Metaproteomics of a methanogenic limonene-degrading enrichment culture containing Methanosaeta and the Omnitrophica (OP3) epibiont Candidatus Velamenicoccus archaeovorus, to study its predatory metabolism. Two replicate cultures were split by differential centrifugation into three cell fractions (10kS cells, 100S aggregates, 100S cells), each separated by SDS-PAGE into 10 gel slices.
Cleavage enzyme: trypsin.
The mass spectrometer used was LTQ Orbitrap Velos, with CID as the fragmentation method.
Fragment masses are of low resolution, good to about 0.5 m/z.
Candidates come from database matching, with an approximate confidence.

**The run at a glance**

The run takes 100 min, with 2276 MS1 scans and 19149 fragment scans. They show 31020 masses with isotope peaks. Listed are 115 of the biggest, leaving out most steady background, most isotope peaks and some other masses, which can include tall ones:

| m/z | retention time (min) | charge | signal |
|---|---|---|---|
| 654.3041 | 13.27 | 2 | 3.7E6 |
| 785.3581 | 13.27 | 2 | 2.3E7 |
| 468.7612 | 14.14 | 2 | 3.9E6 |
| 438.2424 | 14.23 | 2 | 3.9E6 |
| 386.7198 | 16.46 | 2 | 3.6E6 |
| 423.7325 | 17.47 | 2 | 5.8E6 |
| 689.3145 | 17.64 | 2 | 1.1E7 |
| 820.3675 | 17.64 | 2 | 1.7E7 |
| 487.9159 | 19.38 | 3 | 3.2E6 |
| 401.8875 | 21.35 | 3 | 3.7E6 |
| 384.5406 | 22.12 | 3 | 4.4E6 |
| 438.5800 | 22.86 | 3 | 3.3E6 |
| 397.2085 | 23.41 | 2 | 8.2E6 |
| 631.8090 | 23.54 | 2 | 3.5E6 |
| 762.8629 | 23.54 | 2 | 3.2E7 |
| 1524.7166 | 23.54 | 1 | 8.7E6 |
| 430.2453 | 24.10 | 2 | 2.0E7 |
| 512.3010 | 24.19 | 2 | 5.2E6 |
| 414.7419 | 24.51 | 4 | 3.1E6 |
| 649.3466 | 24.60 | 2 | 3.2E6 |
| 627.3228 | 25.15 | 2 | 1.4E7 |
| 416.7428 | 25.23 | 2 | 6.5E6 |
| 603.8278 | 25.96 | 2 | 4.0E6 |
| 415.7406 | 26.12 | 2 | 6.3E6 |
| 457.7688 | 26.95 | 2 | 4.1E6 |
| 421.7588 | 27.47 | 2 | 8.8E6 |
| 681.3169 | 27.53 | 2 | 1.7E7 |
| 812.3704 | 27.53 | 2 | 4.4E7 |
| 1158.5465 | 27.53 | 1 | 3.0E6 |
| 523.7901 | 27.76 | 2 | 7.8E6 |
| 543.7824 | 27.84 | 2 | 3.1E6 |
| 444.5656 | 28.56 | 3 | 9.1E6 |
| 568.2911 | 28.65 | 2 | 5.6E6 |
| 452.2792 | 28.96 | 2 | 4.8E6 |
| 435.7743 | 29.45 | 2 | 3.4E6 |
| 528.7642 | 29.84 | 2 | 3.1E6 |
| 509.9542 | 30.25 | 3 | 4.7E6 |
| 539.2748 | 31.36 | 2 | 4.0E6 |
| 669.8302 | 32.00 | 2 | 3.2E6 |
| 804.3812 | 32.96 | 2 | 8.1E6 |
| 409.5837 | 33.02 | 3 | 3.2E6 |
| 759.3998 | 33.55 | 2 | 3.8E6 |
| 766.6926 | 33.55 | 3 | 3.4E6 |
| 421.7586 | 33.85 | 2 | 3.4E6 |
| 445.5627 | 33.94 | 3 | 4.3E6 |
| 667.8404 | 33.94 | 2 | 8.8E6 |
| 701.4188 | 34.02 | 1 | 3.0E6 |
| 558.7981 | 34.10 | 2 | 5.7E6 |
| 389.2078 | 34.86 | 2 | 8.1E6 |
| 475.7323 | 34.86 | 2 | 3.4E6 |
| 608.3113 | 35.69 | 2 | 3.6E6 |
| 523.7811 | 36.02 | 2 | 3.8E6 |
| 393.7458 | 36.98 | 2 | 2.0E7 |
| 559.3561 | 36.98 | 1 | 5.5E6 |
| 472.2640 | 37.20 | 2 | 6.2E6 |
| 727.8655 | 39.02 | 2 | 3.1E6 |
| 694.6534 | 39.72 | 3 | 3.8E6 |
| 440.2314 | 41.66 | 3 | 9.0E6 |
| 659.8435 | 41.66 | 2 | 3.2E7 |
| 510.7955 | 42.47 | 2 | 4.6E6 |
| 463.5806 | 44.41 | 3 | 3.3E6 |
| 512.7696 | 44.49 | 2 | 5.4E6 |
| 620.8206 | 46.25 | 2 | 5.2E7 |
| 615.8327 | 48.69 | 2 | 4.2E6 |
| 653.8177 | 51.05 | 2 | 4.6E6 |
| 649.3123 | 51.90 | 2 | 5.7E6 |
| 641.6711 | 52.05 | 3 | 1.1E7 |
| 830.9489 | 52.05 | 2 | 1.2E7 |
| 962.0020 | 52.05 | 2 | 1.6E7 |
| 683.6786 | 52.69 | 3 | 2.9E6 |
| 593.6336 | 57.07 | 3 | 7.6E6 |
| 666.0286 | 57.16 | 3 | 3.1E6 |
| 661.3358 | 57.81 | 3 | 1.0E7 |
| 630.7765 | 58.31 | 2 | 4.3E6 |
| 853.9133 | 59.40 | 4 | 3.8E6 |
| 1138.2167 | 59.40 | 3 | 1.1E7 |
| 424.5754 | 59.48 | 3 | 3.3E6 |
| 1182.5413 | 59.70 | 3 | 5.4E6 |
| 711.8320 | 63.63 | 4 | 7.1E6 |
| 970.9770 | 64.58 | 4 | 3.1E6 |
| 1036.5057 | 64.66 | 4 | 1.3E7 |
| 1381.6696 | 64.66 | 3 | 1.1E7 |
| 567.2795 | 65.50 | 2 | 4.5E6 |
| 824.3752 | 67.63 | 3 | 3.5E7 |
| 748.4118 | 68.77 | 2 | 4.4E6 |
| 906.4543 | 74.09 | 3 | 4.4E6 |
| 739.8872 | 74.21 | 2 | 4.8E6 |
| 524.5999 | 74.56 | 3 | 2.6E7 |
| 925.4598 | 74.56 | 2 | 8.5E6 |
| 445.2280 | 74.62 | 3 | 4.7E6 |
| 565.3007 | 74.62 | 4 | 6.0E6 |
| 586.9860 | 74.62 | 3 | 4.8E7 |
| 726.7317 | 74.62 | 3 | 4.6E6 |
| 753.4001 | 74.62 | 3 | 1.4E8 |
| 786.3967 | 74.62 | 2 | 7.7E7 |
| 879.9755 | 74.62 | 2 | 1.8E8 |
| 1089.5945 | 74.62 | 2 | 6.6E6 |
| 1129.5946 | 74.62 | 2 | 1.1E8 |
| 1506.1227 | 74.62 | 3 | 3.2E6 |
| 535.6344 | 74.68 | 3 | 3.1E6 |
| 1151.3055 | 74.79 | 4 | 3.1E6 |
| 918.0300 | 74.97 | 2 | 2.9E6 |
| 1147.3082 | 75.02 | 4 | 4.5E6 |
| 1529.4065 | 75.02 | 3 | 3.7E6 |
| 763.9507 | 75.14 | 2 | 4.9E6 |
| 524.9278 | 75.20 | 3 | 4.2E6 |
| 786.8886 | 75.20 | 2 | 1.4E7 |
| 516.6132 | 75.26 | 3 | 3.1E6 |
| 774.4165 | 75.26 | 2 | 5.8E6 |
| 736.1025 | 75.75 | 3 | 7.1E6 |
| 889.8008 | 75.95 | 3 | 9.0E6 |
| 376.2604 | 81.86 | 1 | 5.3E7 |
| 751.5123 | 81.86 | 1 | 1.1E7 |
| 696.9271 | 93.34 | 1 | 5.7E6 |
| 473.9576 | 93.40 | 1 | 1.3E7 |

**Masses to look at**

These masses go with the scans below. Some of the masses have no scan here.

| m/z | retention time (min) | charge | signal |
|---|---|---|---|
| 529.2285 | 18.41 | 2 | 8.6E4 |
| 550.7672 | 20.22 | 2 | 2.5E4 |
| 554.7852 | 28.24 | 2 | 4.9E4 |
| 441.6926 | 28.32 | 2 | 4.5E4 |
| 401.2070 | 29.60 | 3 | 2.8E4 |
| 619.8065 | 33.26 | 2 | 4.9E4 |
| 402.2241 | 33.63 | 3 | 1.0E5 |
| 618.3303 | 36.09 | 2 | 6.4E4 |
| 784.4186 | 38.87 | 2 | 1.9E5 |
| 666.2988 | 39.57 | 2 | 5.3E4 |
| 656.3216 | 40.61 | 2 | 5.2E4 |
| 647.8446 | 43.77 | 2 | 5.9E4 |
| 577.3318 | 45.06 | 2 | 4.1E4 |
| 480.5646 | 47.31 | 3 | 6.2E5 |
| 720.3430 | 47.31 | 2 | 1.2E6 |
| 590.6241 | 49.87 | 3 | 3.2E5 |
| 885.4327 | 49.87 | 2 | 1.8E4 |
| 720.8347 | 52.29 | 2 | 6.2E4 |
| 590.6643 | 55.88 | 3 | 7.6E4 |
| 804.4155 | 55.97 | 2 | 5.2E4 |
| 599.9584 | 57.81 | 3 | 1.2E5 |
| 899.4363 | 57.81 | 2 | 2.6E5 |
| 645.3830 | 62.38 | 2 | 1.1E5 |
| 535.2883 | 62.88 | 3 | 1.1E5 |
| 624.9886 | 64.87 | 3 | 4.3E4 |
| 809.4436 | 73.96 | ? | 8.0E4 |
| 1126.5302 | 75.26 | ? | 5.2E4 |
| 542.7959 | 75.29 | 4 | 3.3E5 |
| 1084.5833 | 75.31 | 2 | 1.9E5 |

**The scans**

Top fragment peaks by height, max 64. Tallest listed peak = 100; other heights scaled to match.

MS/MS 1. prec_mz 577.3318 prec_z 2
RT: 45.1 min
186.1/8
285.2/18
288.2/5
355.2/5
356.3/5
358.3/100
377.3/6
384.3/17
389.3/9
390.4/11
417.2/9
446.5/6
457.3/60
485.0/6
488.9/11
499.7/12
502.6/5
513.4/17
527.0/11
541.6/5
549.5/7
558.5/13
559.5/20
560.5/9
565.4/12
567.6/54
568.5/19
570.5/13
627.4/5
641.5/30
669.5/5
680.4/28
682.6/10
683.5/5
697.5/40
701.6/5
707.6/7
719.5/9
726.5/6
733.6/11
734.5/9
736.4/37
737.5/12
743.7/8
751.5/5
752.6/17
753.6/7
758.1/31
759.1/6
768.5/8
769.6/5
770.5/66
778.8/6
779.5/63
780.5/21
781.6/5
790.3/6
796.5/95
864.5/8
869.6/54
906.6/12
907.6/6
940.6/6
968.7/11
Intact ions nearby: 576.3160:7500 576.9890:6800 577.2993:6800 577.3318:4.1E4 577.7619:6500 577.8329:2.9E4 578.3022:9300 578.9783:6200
Assignments:
* 358.3 = y4
* 457.3 = y5 +V
* 570.5 = y6 +L
* 641.5 = y7 +A
* 770.5 = y8 +E
* 869.6 = y9 +V
* 968.7 = y10 +V
* 485.0 = y10++
* 186.1 = b2 +AN
* 285.2 = b3 +V
* 384.3 = b4 +V
* 513.4 = b5 +E
* 697.5 = b7 +AL
* 796.5 = b8 +V
* 680.4 = b7-NH3
* 356.3 = a4
* 669.5 = a7
* 768.5 = a8
Candidate sequences:
1) ANVVEALVPGGK, 99%

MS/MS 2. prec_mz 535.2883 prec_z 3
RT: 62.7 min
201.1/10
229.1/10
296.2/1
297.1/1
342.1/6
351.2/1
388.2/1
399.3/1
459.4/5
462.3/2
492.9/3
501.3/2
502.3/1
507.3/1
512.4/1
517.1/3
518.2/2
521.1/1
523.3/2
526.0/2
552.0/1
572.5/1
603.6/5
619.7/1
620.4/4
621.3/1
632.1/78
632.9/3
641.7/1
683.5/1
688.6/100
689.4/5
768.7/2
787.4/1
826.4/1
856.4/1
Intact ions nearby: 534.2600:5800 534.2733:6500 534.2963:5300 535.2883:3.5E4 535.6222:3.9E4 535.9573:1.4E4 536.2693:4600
Assignments:
* 620.4 = y6
* 603.6 = y11++
* 632.1 = y12++ +G
* 688.6 = y13++ +L
* 459.4 = y13+++
* 229.1 = b2 +DL
* 492.9 = b9++
* 201.1 = a2
* 621.3 = y6 M+1
Candidate sequences:
1) DLLGMVQVKPGDFGK, 99%

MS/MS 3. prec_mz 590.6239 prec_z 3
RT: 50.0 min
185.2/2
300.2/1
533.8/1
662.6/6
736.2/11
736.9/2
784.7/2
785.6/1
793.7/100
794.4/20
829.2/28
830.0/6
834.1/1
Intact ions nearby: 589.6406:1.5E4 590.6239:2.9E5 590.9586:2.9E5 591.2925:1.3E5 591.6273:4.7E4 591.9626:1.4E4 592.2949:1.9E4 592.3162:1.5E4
Assignments:
* 662.6 = y11++
* 736.2 = y12++ +F
* 793.7 = y13++ +D
* 829.2 = y14++ +A
* 185.2 = b2 +LA
* 300.2 = b3 +D
* 784.7 = y13-H2O++
Candidate sequences:
1) LADFEELYQEDAAKK, 90%

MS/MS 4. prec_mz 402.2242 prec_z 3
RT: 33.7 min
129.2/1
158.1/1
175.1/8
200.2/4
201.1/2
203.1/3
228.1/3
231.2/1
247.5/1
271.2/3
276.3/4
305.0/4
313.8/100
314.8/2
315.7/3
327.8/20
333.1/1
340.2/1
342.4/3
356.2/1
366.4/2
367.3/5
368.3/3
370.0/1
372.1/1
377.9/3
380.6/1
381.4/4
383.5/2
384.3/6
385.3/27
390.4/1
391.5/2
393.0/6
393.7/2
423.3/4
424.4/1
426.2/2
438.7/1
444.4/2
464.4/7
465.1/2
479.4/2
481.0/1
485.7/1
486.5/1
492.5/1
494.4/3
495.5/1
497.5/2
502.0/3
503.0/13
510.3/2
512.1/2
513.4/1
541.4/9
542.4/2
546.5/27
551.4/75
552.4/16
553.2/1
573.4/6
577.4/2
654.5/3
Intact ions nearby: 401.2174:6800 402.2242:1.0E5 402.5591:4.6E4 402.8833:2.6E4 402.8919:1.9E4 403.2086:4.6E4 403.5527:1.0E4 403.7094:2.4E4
Assignments:
* 423.3 = y3 +FEK
* 494.4 = y4 +A
* 551.4 = y5 +G
* 381.4 = y7++ +PI
* 503.0 = y9++ +KD
* 546.5 = y10++ +S
* 541.4 = b5
* 271.2 = b5++
* 654.5 = b6 +I
* 327.8 = b6++
* 424.4 = y3 M+1
* 495.5 = y4 M+1
* 542.4 = b5 M+1
* 552.4 = y5 M+1
Candidate sequences:
1) LSKDPIGAFEK, 99%

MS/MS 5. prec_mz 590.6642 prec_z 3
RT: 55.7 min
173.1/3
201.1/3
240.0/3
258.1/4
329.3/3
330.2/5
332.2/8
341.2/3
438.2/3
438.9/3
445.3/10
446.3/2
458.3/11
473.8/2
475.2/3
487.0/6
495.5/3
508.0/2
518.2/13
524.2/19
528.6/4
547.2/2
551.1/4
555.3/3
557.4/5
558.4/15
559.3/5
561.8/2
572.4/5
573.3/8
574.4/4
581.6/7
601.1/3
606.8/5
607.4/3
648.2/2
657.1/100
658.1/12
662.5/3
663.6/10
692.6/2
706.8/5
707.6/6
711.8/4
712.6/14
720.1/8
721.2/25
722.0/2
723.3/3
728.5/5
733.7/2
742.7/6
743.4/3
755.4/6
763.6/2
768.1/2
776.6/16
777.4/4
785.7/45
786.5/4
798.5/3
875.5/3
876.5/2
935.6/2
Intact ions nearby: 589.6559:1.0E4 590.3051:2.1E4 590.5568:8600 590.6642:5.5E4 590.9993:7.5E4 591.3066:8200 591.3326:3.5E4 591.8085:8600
Assignments:
* 332.2 = y4
* 445.3 = y5 +L
* 558.4 = y6 +I
* 728.5 = y8 +AV
* 875.5 = y9 +F
* 487.0 = y10++ +P
* 657.1 = y13++ +PDK
* 721.2 = y14++ +Q
* 785.7 = y15++ +E
* 524.2 = y15+++
* 330.2 = b3 +SLE
* 458.3 = b4 +Q
* 555.3 = b5 +P
* 798.5 = b7 +DK
* 557.4 = b10++ +PFA
* 663.6 = b12++ +VI
* 776.6 = y15-H2O++
* 446.3 = y5 M+1
* 559.3 = y6 M+1
Candidate sequences:
1) SLEQPDKPFAVILGGAK, 99%

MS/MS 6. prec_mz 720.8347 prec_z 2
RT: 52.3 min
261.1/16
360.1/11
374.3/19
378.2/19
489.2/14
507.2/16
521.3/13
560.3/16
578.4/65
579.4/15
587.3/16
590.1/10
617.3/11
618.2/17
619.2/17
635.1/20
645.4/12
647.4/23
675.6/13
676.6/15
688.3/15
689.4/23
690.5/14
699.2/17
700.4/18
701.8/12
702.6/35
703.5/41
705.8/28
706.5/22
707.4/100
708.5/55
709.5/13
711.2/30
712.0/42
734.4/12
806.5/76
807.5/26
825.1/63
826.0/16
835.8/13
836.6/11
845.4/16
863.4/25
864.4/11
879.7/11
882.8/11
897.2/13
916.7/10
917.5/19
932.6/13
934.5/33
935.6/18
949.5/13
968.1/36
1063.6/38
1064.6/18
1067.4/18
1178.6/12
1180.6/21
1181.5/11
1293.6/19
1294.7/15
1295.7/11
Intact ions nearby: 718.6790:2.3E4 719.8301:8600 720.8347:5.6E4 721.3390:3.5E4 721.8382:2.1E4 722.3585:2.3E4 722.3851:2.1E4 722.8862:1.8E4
Assignments:
* 261.1 = y2 +NK
* 374.3 = y3 +I
* 521.3 = y4 +F
* 578.4 = y5 +G
* 707.4 = y6 +E
* 806.5 = y7 +V
* 934.5 = y8 +Q
* 1063.6 = y9 +E
* 1178.6 = y10 +D
* 590.1 = y10++
* 1293.6 = y11 +N[Deamidated]
* 647.4 = y11++
* 378.2 = b3 +FN[Deamidated]D
* 507.2 = b4 +E
* 635.1 = b5 +Q
* 734.4 = b6 +V
* 863.4 = b7 +E
* 1067.4 = b9 +GF
* 1180.6 = b10 +I
* 560.3 = y5-H2O
* 689.4 = y6-H2O
* 917.5 = y8-NH3
* 360.1 = b3-H2O
* 489.2 = b4-H2O
* 617.3 = b5-H2O
* 618.2 = b5-NH3
* 845.4 = b7-H2O
* 712.0 = prec-H2O++
* 579.4 = y5 M+1
* 690.5 = y6-H2O M+1
* 708.5 = y6 M+1
* 807.5 = y7 M+1
* 864.4 = b7 M+1
* 935.6 = y8 M+1
* 1064.6 = y9 M+1
* 1181.5 = b10 M+1
Candidate sequences:
1) FN[Deamidated]DEQVEGFINK, 99%

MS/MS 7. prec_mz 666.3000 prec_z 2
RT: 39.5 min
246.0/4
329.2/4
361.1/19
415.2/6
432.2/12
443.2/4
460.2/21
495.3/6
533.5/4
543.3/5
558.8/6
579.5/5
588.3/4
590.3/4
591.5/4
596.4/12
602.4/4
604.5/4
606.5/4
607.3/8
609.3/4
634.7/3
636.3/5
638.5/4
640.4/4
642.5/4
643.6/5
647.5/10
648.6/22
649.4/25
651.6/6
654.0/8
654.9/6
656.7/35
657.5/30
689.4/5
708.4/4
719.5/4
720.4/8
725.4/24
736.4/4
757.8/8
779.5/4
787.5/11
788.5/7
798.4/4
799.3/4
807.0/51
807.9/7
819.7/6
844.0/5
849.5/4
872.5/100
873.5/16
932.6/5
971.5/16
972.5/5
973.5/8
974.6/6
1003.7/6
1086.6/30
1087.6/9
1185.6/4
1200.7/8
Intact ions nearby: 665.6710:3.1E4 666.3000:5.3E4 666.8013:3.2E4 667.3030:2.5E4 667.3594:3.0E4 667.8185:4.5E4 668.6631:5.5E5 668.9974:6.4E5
Assignments:
* 495.3 = y4
* 596.4 = y5 +T
* 725.4 = y6 +E
* 872.5 = y7 +F
* 971.5 = y8 +V
* 1086.6 = y9 +D
* 1200.7 = y10 +N
* 246.0 = b2 +MN
* 361.1 = b3 +D
* 460.2 = b4 +V
* 607.3 = b5 +F
* 736.4 = b6 +E
* 1185.6 = b10
* 443.2 = b4-NH3
* 590.3 = b5-NH3
* 432.2 = a4
* 873.5 = y7 M+1
* 972.5 = y8 M+1
* 1087.6 = y9 M+1
Candidate sequences:
1) MNDVFETNAYK, 99%

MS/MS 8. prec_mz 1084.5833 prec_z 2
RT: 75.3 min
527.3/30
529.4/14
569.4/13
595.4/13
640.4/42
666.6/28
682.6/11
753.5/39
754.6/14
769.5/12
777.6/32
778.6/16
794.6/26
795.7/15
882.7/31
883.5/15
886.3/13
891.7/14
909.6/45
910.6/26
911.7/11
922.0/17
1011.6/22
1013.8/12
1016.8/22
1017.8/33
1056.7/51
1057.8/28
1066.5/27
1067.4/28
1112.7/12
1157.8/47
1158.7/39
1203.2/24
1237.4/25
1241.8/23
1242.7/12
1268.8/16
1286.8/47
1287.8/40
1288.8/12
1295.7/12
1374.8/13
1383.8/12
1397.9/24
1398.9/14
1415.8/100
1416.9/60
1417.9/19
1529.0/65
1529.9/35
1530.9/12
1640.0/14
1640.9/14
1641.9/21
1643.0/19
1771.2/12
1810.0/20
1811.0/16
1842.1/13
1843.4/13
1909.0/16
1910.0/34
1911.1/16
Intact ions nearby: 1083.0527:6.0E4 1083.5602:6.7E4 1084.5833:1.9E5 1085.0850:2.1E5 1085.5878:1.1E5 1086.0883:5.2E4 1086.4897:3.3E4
Assignments:
* 529.4 = y5
* 666.6 = y6 +H
* 794.6 = y7 +Q
* 909.6 = y8 +D
* 1056.7 = y9 +F
* 1157.8 = y10 +T
* 1286.8 = y11 +E
* 1415.8 = y12 +E
* 1529.0 = y13 +I
* 1641.9 = y14 +L
* 1771.2 = y15 +E
* 886.3 = y15++
* 1842.1 = y16 +A
* 1013.8 = y18++ +AI
* 527.3 = b6
* 640.4 = b7 +L
* 753.5 = b8 +I
* 882.7 = b9 +E
* 1011.6 = b10 +E
* 1112.7 = b11 +T
* 1374.8 = b13 +FD
* 1640.0 = b15 +QH
* 1810.0 = b17 +GL
* 1909.0 = b18 +V
* 777.6 = y7-NH3
* 1268.8 = y11-H2O
* 1241.8 = b12-H2O
* 754.6 = b8 M+1
* 778.6 = y7-NH3 M+1
* 795.7 = y7 M+1
* 883.5 = b9 M+1
* 910.6 = y8 M+1
* 1057.8 = y9 M+1
* 1158.7 = y10 M+1
* 1242.7 = b12-H2O M+1
* 1287.8 = y11 M+1
* 1416.9 = y12 M+1
* 1529.9 = y13 M+1
* 1640.9 = b15 M+1
* 1643.0 = y14 M+1
* 1811.0 = b17 M+1
Candidate sequences:
1) AAAIAELIEETFDQHGLVLK, 99%

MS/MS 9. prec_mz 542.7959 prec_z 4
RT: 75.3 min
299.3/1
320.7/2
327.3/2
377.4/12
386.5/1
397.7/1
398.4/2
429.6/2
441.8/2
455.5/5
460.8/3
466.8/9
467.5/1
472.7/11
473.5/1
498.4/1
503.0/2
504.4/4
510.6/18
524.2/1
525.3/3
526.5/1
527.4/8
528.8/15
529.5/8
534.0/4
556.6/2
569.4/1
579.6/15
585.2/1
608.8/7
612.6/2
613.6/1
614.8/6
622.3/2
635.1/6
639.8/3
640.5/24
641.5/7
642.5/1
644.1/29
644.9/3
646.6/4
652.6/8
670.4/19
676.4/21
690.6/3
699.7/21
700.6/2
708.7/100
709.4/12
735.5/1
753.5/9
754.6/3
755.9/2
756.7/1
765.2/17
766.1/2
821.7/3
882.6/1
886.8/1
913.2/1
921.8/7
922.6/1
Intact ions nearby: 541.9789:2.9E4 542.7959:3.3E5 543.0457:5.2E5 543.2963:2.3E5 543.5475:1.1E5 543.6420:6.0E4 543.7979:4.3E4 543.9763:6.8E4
The same neutral mass as scan 8, in a different charge state and at about the same time. Recurring here: scan 8's b6, b7, b8 and y5.
Assignments:
* 529.5 = y5
* 528.8 = y9++
* 579.6 = y10++ +T
* 644.1 = y11++ +E
* 708.7 = y12++ +E
* 472.7 = y12+++
* 765.2 = y13++ +I
* 510.6 = y13+++
* 821.7 = y14++ +L
* 676.4 = y18+++
* 327.3 = b4
* 527.4 = b6 +AE
* 640.5 = b7 +L
* 753.5 = b8 +I
* 377.4 = b8++
* 641.5 = b7 M+1
* 754.6 = b8 M+1
Candidate sequences:
1) AAAIAELIEETFDQHGLVLK, 99%

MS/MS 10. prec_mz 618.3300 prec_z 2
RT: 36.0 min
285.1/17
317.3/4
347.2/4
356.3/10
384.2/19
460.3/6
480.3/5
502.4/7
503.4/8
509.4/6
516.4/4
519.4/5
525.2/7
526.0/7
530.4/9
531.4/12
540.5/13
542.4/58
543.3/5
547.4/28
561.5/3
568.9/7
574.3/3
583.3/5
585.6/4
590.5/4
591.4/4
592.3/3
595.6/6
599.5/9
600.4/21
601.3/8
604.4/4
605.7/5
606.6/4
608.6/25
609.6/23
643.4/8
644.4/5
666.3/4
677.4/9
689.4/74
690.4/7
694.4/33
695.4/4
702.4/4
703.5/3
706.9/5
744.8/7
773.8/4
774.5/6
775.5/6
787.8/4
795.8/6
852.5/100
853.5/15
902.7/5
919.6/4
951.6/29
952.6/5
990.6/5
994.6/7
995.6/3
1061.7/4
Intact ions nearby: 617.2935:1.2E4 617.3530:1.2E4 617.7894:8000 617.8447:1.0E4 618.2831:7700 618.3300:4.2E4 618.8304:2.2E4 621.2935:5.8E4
Assignments:
* 317.3 = y3 +AAR
* 542.4 = y5 +PQ
* 689.4 = y6 +F
* 852.5 = y7 +Y
* 951.6 = y8 +V
* 540.5 = y9++ +Q
* 285.1 = b3 +VGQ
* 384.2 = b4 +V
* 547.4 = b5 +Y
* 694.4 = b6 +F
* 919.6 = b8 +PQ
* 990.6 = b9 +A
* 530.4 = b5-NH3
* 677.4 = b6-NH3
* 774.5 = b7-NH3
* 356.3 = a4
* 543.3 = y5 M+1
* 690.4 = y6 M+1
* 695.4 = b6 M+1
* 853.5 = y7 M+1
* 952.6 = y8 M+1
Candidate sequences:
1) VGQVYFPQAAR, 99%

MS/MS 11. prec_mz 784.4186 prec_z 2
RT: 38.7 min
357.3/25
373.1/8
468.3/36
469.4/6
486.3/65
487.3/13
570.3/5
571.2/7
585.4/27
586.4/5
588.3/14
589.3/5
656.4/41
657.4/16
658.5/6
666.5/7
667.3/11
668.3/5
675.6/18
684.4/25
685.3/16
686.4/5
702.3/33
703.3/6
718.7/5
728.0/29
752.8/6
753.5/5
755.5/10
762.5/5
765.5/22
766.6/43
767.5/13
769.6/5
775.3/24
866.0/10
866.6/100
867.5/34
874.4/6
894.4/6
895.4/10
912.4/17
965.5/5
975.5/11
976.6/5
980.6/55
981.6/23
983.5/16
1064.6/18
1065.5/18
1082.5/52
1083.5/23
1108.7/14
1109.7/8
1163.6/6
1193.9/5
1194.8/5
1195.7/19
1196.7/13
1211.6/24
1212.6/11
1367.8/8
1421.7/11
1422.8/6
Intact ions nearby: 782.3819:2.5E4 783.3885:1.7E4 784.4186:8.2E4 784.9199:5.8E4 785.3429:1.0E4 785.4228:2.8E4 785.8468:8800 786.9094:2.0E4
Assignments:
* 357.3 = y3 +PIK
* 486.3 = y4 +E
* 585.4 = y5 +V
* 656.4 = y6 +A
* 769.6 = y7 +I
* 866.6 = y8 +P
* 980.6 = y9 +N
* 1108.7 = y10 +Q
* 1195.7 = y11 +S
* 1367.8 = y13 +GD
* 728.0 = y14++ +S
* 373.1 = b4
* 588.3 = b6 +SQ
* 702.3 = b7 +N
* 912.4 = b9 +PI
* 983.5 = b10 +A
* 1082.5 = b11 +V
* 1211.6 = b12 +E
* 1421.7 = b14 +PI
* 468.3 = y4-H2O
* 675.6 = y13-H2O++
* 570.3 = b6-H2O
* 571.2 = b6-NH3
* 894.4 = b9-H2O
* 895.4 = b9-NH3
* 965.5 = b10-H2O
* 1064.6 = b11-H2O
* 1065.5 = b11-NH3
* 684.4 = y13++ or b7-H2O
* 775.3 = prec-H2O++
* 469.4 = y4-H2O M+1
* 487.3 = y4 M+1
* 586.4 = y5 M+1
* 589.3 = b6 M+1
* 657.4 = y6 M+1
* 703.3 = b7 M+1
* 867.5 = y8 M+1
* 981.6 = y9 M+1
* 1083.5 = b11 M+1
* 1109.7 = y10 M+1
* 1196.7 = y11 M+1
* 1212.6 = b12 M+1
* 1422.8 = b14 M+1
Candidate sequences:
1) ISGDSQNPIAVEPIK, 99%

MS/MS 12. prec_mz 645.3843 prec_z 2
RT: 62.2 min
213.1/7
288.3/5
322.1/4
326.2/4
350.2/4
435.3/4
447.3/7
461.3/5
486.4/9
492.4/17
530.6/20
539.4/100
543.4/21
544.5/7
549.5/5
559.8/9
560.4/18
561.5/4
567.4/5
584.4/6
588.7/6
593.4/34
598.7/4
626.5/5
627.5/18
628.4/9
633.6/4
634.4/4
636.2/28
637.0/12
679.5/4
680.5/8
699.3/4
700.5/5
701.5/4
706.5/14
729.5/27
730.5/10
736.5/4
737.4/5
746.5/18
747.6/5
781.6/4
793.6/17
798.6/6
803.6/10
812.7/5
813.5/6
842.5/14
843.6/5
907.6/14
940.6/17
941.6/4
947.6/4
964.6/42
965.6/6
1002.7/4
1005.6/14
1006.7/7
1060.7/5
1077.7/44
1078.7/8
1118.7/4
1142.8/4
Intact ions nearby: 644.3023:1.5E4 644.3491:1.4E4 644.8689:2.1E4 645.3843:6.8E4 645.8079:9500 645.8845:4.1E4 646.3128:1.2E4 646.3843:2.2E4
Assignments:
* 288.3 = y2 +LR
* 435.3 = y3 +F
* 492.4 = y4 +G
* 593.4 = y5 +T
* 706.5 = y6 +I
* 793.6 = y7 +S
* 907.6 = y8 +N
* 964.6 = y9 +G
* 1077.7 = y10 +I
* 539.4 = y10++
* 213.1 = b2 +LV
* 326.2 = b3 +I
* 584.4 = b6 +GNS
* 798.6 = b8 +IT
* 1002.7 = b10 +GF
* 947.6 = y9-NH3
* 1060.7 = y10-NH3
* 530.6 = y10-H2O++
* 567.4 = b6-NH3
* 679.5 = b7-H2O
* 680.5 = b7-NH3
* 781.6 = b8-NH3
* 636.2 = prec-H2O++
* 965.6 = y9 M+1
* 1078.7 = y10 M+1
Candidate sequences:
1) LVIGNSITGFLR, 99%

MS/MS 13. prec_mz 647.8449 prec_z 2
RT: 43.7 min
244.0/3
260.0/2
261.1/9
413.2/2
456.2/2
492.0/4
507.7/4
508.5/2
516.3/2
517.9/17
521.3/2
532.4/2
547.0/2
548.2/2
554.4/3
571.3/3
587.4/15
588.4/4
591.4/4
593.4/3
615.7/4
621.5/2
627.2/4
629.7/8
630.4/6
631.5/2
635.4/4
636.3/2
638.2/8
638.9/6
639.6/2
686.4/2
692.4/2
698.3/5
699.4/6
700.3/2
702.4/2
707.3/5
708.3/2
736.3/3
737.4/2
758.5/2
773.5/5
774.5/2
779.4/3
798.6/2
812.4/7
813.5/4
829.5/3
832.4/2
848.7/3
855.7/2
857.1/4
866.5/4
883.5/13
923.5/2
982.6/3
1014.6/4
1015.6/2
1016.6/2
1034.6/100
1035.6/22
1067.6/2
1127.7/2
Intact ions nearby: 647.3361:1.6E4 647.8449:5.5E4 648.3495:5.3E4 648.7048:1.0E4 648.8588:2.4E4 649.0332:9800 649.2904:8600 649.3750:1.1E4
Assignments:
* 593.4 = y5
* 779.4 = y7 +SV
* 866.5 = y8 +S
* 1034.6 = y10 +PA
* 517.9 = y10++
* 591.4 = y11++ +M[Oxidation]
* 261.1 = b2 +IM[Oxidation]
* 702.4 = b7
* 1016.6 = y10-H2O
* 638.9 = prec-H2O++
* 1035.6 = y10 M+1
Candidate sequences:
1) IM[Oxidation]PASSVTFLGR, 99%

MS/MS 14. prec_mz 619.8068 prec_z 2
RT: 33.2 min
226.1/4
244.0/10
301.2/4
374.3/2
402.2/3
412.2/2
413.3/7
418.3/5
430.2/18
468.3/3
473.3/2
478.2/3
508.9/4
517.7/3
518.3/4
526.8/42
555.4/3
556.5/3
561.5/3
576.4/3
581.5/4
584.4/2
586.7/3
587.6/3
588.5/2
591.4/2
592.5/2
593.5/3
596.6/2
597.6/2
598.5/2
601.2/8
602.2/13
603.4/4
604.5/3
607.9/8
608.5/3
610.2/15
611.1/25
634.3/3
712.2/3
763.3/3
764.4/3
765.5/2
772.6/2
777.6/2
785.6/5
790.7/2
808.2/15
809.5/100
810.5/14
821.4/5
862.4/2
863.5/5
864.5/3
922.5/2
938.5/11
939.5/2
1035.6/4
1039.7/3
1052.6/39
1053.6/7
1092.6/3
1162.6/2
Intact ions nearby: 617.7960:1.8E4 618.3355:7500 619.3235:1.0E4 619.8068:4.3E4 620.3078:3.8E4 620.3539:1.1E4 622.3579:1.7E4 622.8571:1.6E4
Assignments:
* 418.3 = y4
* 581.5 = y5 +Y
* 809.5 = y7 +PM
* 938.5 = y8 +E
* 1052.6 = y9 +N
* 526.8 = y9++
* 301.2 = b3 +SVN
* 430.2 = b4 +E
* 821.4 = b7 +PMY
* 922.5 = b8 +T
* 1092.6 = b10 +GL
* 1035.6 = y9-NH3
* 412.2 = b4-H2O
* 413.3 = b4-NH3
* 402.2 = a4
* 611.1 = prec-H2O++
* 810.5 = y7 M+1
* 939.5 = y8 M+1
* 1053.6 = y9 M+1
Candidate sequences:
1) SVNEPMYTGLK, 99%

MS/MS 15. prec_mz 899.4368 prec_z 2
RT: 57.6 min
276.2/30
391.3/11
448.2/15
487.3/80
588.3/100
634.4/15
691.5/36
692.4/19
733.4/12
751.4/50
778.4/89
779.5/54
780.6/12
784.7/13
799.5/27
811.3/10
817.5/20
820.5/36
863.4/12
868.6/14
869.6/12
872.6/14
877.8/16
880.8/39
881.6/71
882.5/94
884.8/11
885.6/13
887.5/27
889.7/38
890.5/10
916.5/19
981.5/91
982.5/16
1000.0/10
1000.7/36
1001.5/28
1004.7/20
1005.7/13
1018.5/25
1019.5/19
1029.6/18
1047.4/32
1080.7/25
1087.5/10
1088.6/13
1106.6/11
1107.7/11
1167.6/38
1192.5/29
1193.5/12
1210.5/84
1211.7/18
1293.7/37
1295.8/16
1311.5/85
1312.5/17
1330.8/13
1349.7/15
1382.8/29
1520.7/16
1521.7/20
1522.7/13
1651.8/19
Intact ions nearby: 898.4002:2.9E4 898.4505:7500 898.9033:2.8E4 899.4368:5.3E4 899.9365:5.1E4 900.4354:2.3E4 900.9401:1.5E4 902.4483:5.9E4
Assignments:
* 487.3 = y4
* 588.3 = y5 +T
* 751.4 = y6 +Y
* 882.5 = y7 +M
* 981.5 = y8 +V
* 1167.6 = y10 +SV
* 1295.8 = y11 +Q
* 1382.8 = y12 +S
* 820.5 = y14++ +WA
* 817.5 = b8
* 916.5 = b9 +V
* 1047.4 = b10 +M
* 1210.5 = b11 +Y
* 1311.5 = b12 +T
* 1651.8 = b15 +PGW
* 1029.6 = b10-H2O
* 1192.5 = b11-H2O
* 1293.7 = b12-H2O
* 982.5 = y8 M+1
* 1211.7 = b11 M+1
* 1312.5 = b12 M+1
Candidate sequences:
1) SAWASQSVVMYTPGWK, 99%

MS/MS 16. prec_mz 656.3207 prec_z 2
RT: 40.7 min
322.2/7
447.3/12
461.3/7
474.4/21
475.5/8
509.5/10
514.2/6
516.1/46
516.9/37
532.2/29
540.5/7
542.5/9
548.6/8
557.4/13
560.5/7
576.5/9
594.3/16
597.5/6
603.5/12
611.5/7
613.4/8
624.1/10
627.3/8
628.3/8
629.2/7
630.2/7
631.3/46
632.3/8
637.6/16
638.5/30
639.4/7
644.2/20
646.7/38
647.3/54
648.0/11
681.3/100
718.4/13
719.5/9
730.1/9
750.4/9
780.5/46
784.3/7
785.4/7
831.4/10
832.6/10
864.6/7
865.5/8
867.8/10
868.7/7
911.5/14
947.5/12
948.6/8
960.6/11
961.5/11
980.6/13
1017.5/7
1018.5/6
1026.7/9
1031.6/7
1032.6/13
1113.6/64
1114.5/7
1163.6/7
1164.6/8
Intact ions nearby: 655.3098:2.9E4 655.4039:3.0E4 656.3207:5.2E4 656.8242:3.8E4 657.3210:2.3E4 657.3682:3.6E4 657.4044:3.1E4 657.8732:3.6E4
Assignments:
* 447.3 = y4
* 594.3 = y5 +F
* 681.3 = y6 +S
* 780.5 = y7 +V
* 911.5 = y8 +M
* 1113.6 = y10 +SD
* 557.4 = y10++
* 532.2 = b5
* 631.3 = b6 +V
* 718.4 = b7 +S
* 865.5 = b8 +F
* 514.2 = b5-H2O
* 613.4 = b6-H2O
* 961.5 = b9-H2O
* 647.3 = prec-H2O++
* 632.3 = b6 M+1
* 1114.5 = y10 M+1
Candidate sequences:
1) VVSDMVSFNSAR, 99%

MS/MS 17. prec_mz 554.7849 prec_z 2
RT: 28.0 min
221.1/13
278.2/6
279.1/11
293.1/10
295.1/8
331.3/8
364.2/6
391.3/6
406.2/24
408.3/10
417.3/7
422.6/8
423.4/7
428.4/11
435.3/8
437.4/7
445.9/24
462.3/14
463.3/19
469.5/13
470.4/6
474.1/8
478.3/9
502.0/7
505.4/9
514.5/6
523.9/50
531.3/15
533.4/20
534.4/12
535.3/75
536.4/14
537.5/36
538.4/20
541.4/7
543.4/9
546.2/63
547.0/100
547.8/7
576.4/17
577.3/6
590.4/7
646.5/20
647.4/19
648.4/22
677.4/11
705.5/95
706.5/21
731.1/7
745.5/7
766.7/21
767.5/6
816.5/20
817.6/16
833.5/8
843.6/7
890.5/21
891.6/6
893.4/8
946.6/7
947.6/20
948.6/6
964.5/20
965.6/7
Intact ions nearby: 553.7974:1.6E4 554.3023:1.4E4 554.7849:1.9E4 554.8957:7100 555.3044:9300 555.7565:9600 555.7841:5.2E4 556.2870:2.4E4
Assignments:
* 391.3 = y3 +SER
* 462.3 = y4 +A
* 533.4 = y5 +A
* 646.5 = y6 +L
* 745.5 = y7 +V
* 816.5 = y8 +A
* 293.1 = b2 +YE
* 364.2 = b3 +A
* 463.3 = b4 +V
* 576.4 = b5 +L
* 435.3 = a4
* 546.2 = prec-H2O++
* 577.3 = b5 M+1
Candidate sequences:
1) YEAVLAASER, 99%

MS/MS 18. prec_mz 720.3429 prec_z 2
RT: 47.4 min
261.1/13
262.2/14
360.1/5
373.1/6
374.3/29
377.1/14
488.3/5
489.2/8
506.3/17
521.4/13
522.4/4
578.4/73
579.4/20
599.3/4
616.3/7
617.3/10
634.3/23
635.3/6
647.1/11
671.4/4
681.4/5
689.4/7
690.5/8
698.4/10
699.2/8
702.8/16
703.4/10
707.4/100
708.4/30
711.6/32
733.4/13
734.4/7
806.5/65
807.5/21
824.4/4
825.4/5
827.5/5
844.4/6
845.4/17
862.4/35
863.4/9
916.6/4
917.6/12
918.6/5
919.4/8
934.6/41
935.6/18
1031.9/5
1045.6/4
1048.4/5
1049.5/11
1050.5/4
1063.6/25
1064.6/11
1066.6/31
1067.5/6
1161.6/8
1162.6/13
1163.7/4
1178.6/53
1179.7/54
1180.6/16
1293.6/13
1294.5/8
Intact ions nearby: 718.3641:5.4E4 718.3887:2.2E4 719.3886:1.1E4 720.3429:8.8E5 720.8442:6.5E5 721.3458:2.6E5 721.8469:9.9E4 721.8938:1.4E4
Against scan 6, this peptide measures about 0.98 Da lighter. The peaks in common include that scan's y4, y5, y6, y7, y8, y9, y10 and y11++.
Assignments:
* 261.1 = y2 +NK
* 374.3 = y3 +I
* 521.4 = y4 +F
* 578.4 = y5 +G
* 707.4 = y6 +E
* 806.5 = y7 +V
* 934.6 = y8 +Q
* 1063.6 = y9 +E
* 1178.6 = y10 +D
* 647.1 = y11++ +N
* 262.2 = b2 +FN
* 377.1 = b3 +D
* 506.3 = b4 +E
* 634.3 = b5 +Q
* 733.4 = b6 +V
* 862.4 = b7 +E
* 919.4 = b8 +G
* 1066.6 = b9 +F
* 1179.7 = b10 +I
* 1293.6 = b11 +N
* 689.4 = y6-H2O
* 690.5 = y6-NH3
* 916.6 = y8-H2O
* 917.6 = y8-NH3
* 1045.6 = y9-H2O
* 360.1 = b3-NH3
* 488.3 = b4-H2O
* 489.2 = b4-NH3
* 616.3 = b5-H2O
* 617.3 = b5-NH3
* 844.4 = b7-H2O
* 845.4 = b7-NH3
* 1048.4 = b9-H2O
* 1049.5 = b9-NH3
* 1162.6 = b10-NH3
* 1161.6 = b10-H2O or y10-NH3
* 711.6 = prec-H2O++
* 522.4 = y4 M+1
* 579.4 = y5 M+1
* 635.3 = b5 M+1
* 708.4 = y6 M+1
* 734.4 = b6 M+1
* 807.5 = y7 M+1
* 863.4 = b7 M+1
* 918.6 = y8-NH3 M+1
* 935.6 = y8 M+1
* 1050.5 = b9-NH3 M+1
* 1064.6 = y9 M+1
* 1067.5 = b9 M+1
* 1163.7 = b10-NH3 M+1
* 1180.6 = b10 M+1
* 1294.5 = b11 M+1
Candidate sequences:
1) FNDEQVEGFINK, 99%

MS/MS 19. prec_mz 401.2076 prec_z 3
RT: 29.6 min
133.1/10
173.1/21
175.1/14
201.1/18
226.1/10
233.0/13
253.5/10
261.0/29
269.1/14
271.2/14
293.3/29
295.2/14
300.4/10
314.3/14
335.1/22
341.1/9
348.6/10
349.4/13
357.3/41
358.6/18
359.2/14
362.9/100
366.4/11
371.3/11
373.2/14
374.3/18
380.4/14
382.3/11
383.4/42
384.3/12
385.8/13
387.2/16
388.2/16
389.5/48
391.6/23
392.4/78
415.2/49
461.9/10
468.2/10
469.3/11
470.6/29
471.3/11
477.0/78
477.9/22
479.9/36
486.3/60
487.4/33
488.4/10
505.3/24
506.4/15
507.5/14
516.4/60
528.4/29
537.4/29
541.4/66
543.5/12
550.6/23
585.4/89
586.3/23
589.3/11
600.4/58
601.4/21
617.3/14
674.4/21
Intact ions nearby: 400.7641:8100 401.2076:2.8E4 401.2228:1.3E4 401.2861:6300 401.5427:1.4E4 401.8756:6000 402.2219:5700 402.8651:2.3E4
Assignments:
* 415.2 = y3 +MHK
* 585.4 = y5 +GL
* 293.3 = y5++
* 479.9 = y8++ +EIM
* 362.9 = y9+++ +K
* 373.2 = b3 +DKE
* 486.3 = b4 +I
* 617.3 = b5 +M
* 674.4 = b6 +G
* 469.3 = b4-NH3
* 528.4 = y4 or b9++
* 586.3 = y5 M+1
Candidate sequences:
1) DKEIMGLMHK, 99%

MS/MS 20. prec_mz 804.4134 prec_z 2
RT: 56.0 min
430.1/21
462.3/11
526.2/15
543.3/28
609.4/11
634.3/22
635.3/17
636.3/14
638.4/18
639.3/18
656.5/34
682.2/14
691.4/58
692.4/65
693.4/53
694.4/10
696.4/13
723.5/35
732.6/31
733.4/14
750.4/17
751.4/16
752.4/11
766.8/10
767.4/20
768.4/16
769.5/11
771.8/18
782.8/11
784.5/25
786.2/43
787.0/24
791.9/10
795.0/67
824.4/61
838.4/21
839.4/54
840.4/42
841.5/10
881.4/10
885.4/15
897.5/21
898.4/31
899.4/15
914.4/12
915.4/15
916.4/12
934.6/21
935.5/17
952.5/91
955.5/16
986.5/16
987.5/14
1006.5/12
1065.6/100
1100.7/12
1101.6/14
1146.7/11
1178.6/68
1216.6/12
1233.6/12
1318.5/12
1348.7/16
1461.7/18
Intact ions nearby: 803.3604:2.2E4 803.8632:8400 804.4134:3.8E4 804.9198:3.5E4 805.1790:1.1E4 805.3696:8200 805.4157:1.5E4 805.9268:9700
Assignments:
* 462.3 = y4
* 609.4 = y5 +F
* 723.5 = y6 +N
* 824.4 = y7 +T
* 952.5 = y8 +Q
* 1065.6 = y9 +L
* 1178.6 = y10 +L
* 696.4 = y12++ +NV
* 430.1 = b4
* 543.3 = b5 +L
* 656.5 = b6 +L
* 784.5 = b7 +Q
* 885.4 = b8 +T
* 1146.7 = b10 +NF
* 1233.6 = b11 +S
* 1348.7 = b12 +D
* 1461.7 = b13 +L
* 526.2 = b5-NH3
* 638.4 = b6-H2O
* 639.3 = b6-NH3
* 767.4 = b7-NH3
* 1216.6 = b11-NH3
* 795.0 = prec-H2O++
Candidate sequences:
1) SENVLLQTNFSDLK, 99%

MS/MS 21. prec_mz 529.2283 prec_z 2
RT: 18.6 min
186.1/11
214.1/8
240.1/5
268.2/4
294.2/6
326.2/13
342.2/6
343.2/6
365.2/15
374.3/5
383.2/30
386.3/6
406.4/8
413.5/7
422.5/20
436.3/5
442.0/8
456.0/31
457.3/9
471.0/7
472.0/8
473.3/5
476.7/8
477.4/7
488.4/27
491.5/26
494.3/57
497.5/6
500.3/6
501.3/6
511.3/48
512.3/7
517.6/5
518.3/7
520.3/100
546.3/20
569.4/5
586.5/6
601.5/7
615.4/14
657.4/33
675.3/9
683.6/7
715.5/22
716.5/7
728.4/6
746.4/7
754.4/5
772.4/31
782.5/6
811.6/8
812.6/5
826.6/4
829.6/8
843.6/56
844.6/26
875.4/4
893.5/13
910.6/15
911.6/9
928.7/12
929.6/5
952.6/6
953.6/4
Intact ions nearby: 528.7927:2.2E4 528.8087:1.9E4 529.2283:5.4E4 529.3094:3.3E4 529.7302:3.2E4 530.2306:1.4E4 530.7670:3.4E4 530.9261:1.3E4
Assignments:
* 294.2 = y2 +M[Oxidation]K
* 365.2 = y3 +A
* 494.3 = y4 +E
* 657.4 = y5 +Y
* 772.4 = y6 +D
* 436.3 = y7++ +V
* 928.7 = y8 +G
* 754.4 = y6-H2O
* 456.0 = y8-H2O++
* 268.2 = b3-H2O
* 383.2 = b4-H2O
* 546.3 = b5-H2O
* 675.3 = b6-H2O
* 746.4 = b7-H2O
* 893.5 = b8-H2O
* 520.3 = prec-H2O++
* 929.6 = y8 M+1
Candidate sequences:
1) EGVDYEAM[Oxidation]K, 99%

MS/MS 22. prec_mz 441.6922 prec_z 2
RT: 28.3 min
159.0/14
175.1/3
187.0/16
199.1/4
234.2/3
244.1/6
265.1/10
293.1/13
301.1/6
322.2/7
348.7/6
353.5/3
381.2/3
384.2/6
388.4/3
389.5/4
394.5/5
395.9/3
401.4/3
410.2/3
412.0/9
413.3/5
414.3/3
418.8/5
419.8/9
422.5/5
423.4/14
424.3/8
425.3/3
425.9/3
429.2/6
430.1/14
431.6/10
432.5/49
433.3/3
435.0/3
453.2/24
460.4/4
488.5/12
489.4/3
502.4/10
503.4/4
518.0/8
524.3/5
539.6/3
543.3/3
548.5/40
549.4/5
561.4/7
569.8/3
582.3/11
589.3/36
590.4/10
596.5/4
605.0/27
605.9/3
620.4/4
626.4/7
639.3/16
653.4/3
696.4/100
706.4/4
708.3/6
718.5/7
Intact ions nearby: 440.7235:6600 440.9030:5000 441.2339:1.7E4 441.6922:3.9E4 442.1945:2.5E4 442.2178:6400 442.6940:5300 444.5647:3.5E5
Assignments:
* 175.1 = y1 +R
* 322.2 = y2 +F
* 453.2 = y3 +M
* 582.3 = y4 +E
* 639.3 = y5 +G
* 696.4 = y6 +G
* 187.0 = b2 +DA
* 244.1 = b3 +G
* 301.1 = b4 +G
* 430.1 = b5 +E
* 708.3 = b7 +MF
* 159.0 = a2
* 432.5 = prec-H2O++
Candidate sequences:
1) DAGGEMFR, 99%

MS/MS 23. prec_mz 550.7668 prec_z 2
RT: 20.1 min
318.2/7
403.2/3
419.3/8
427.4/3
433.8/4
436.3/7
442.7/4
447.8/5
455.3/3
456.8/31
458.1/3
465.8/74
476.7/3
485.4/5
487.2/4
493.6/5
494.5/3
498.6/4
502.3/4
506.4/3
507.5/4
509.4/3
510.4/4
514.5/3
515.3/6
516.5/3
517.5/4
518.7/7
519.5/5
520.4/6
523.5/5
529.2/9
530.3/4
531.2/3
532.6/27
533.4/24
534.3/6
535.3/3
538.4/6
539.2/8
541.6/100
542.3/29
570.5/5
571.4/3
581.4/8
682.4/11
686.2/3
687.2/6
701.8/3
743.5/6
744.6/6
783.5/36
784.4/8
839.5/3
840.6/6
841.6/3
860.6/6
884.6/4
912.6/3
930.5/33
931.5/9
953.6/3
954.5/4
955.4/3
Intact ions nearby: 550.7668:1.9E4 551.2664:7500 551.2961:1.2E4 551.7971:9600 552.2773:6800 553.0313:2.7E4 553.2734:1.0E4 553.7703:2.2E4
Assignments:
* 581.4 = y5
* 682.4 = y6 +T
* 783.5 = y7 +T
* 930.5 = y8 +M[Oxidation]
* 465.8 = y8++
* 318.2 = b3 +AVM[Oxidation]
* 419.3 = b4 +T
* 520.4 = b5 +T
* 954.5 = b9
* 912.6 = y8-H2O
* 456.8 = y8-H2O++
* 502.3 = b5-H2O
* 541.6 = prec-H2O++
* 784.4 = y7 M+1
* 931.5 = y8 M+1
* 955.4 = b9 M+1
Candidate sequences:
1) AVM[Oxidation]TTDTFAK, 99%

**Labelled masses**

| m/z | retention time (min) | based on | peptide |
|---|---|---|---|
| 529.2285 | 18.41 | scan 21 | EGVDYEAM[Oxidation]K |
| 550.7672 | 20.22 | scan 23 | AVM[Oxidation]TTDTFAK |
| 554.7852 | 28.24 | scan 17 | YEAVLAASER |
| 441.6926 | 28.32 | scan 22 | DAGGEMFR |
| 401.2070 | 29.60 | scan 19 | DKEIMGLMHK |
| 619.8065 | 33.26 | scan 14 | SVNEPMYTGLK |
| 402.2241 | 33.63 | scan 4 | LSKDPIGAFEK |
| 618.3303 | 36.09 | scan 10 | VGQVYFPQAAR |
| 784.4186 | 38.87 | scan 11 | ISGDSQNPIAVEPIK |
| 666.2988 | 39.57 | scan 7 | MNDVFETNAYK |
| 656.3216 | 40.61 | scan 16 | VVSDMVSFNSAR |
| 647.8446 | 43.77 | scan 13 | IM[Oxidation]PASSVTFLGR |
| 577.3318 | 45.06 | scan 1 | ANVVEALVPGGK |
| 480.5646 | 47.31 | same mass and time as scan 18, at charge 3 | FNDEQVEGFINK |
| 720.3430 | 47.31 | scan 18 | FNDEQVEGFINK |
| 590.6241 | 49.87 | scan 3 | LADFEELYQEDAAKK |
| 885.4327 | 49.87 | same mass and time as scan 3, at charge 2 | LADFEELYQEDAAKK |
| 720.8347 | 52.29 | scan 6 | FN[Deamidated]DEQVEGFINK |
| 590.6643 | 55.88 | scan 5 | SLEQPDKPFAVILGGAK |
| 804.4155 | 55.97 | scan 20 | SENVLLQTNFSDLK |
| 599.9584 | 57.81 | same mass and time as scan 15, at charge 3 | SAWASQSVVMYTPGWK |
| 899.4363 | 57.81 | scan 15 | SAWASQSVVMYTPGWK |
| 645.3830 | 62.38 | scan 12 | LVIGNSITGFLR |
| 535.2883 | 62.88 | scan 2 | DLLGMVQVKPGDFGK |
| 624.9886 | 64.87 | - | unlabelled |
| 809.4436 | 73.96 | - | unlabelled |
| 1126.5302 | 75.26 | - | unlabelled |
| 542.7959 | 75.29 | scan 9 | AAAIAELIEETFDQHGLVLK |
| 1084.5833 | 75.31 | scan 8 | AAAIAELIEETFDQHGLVLK |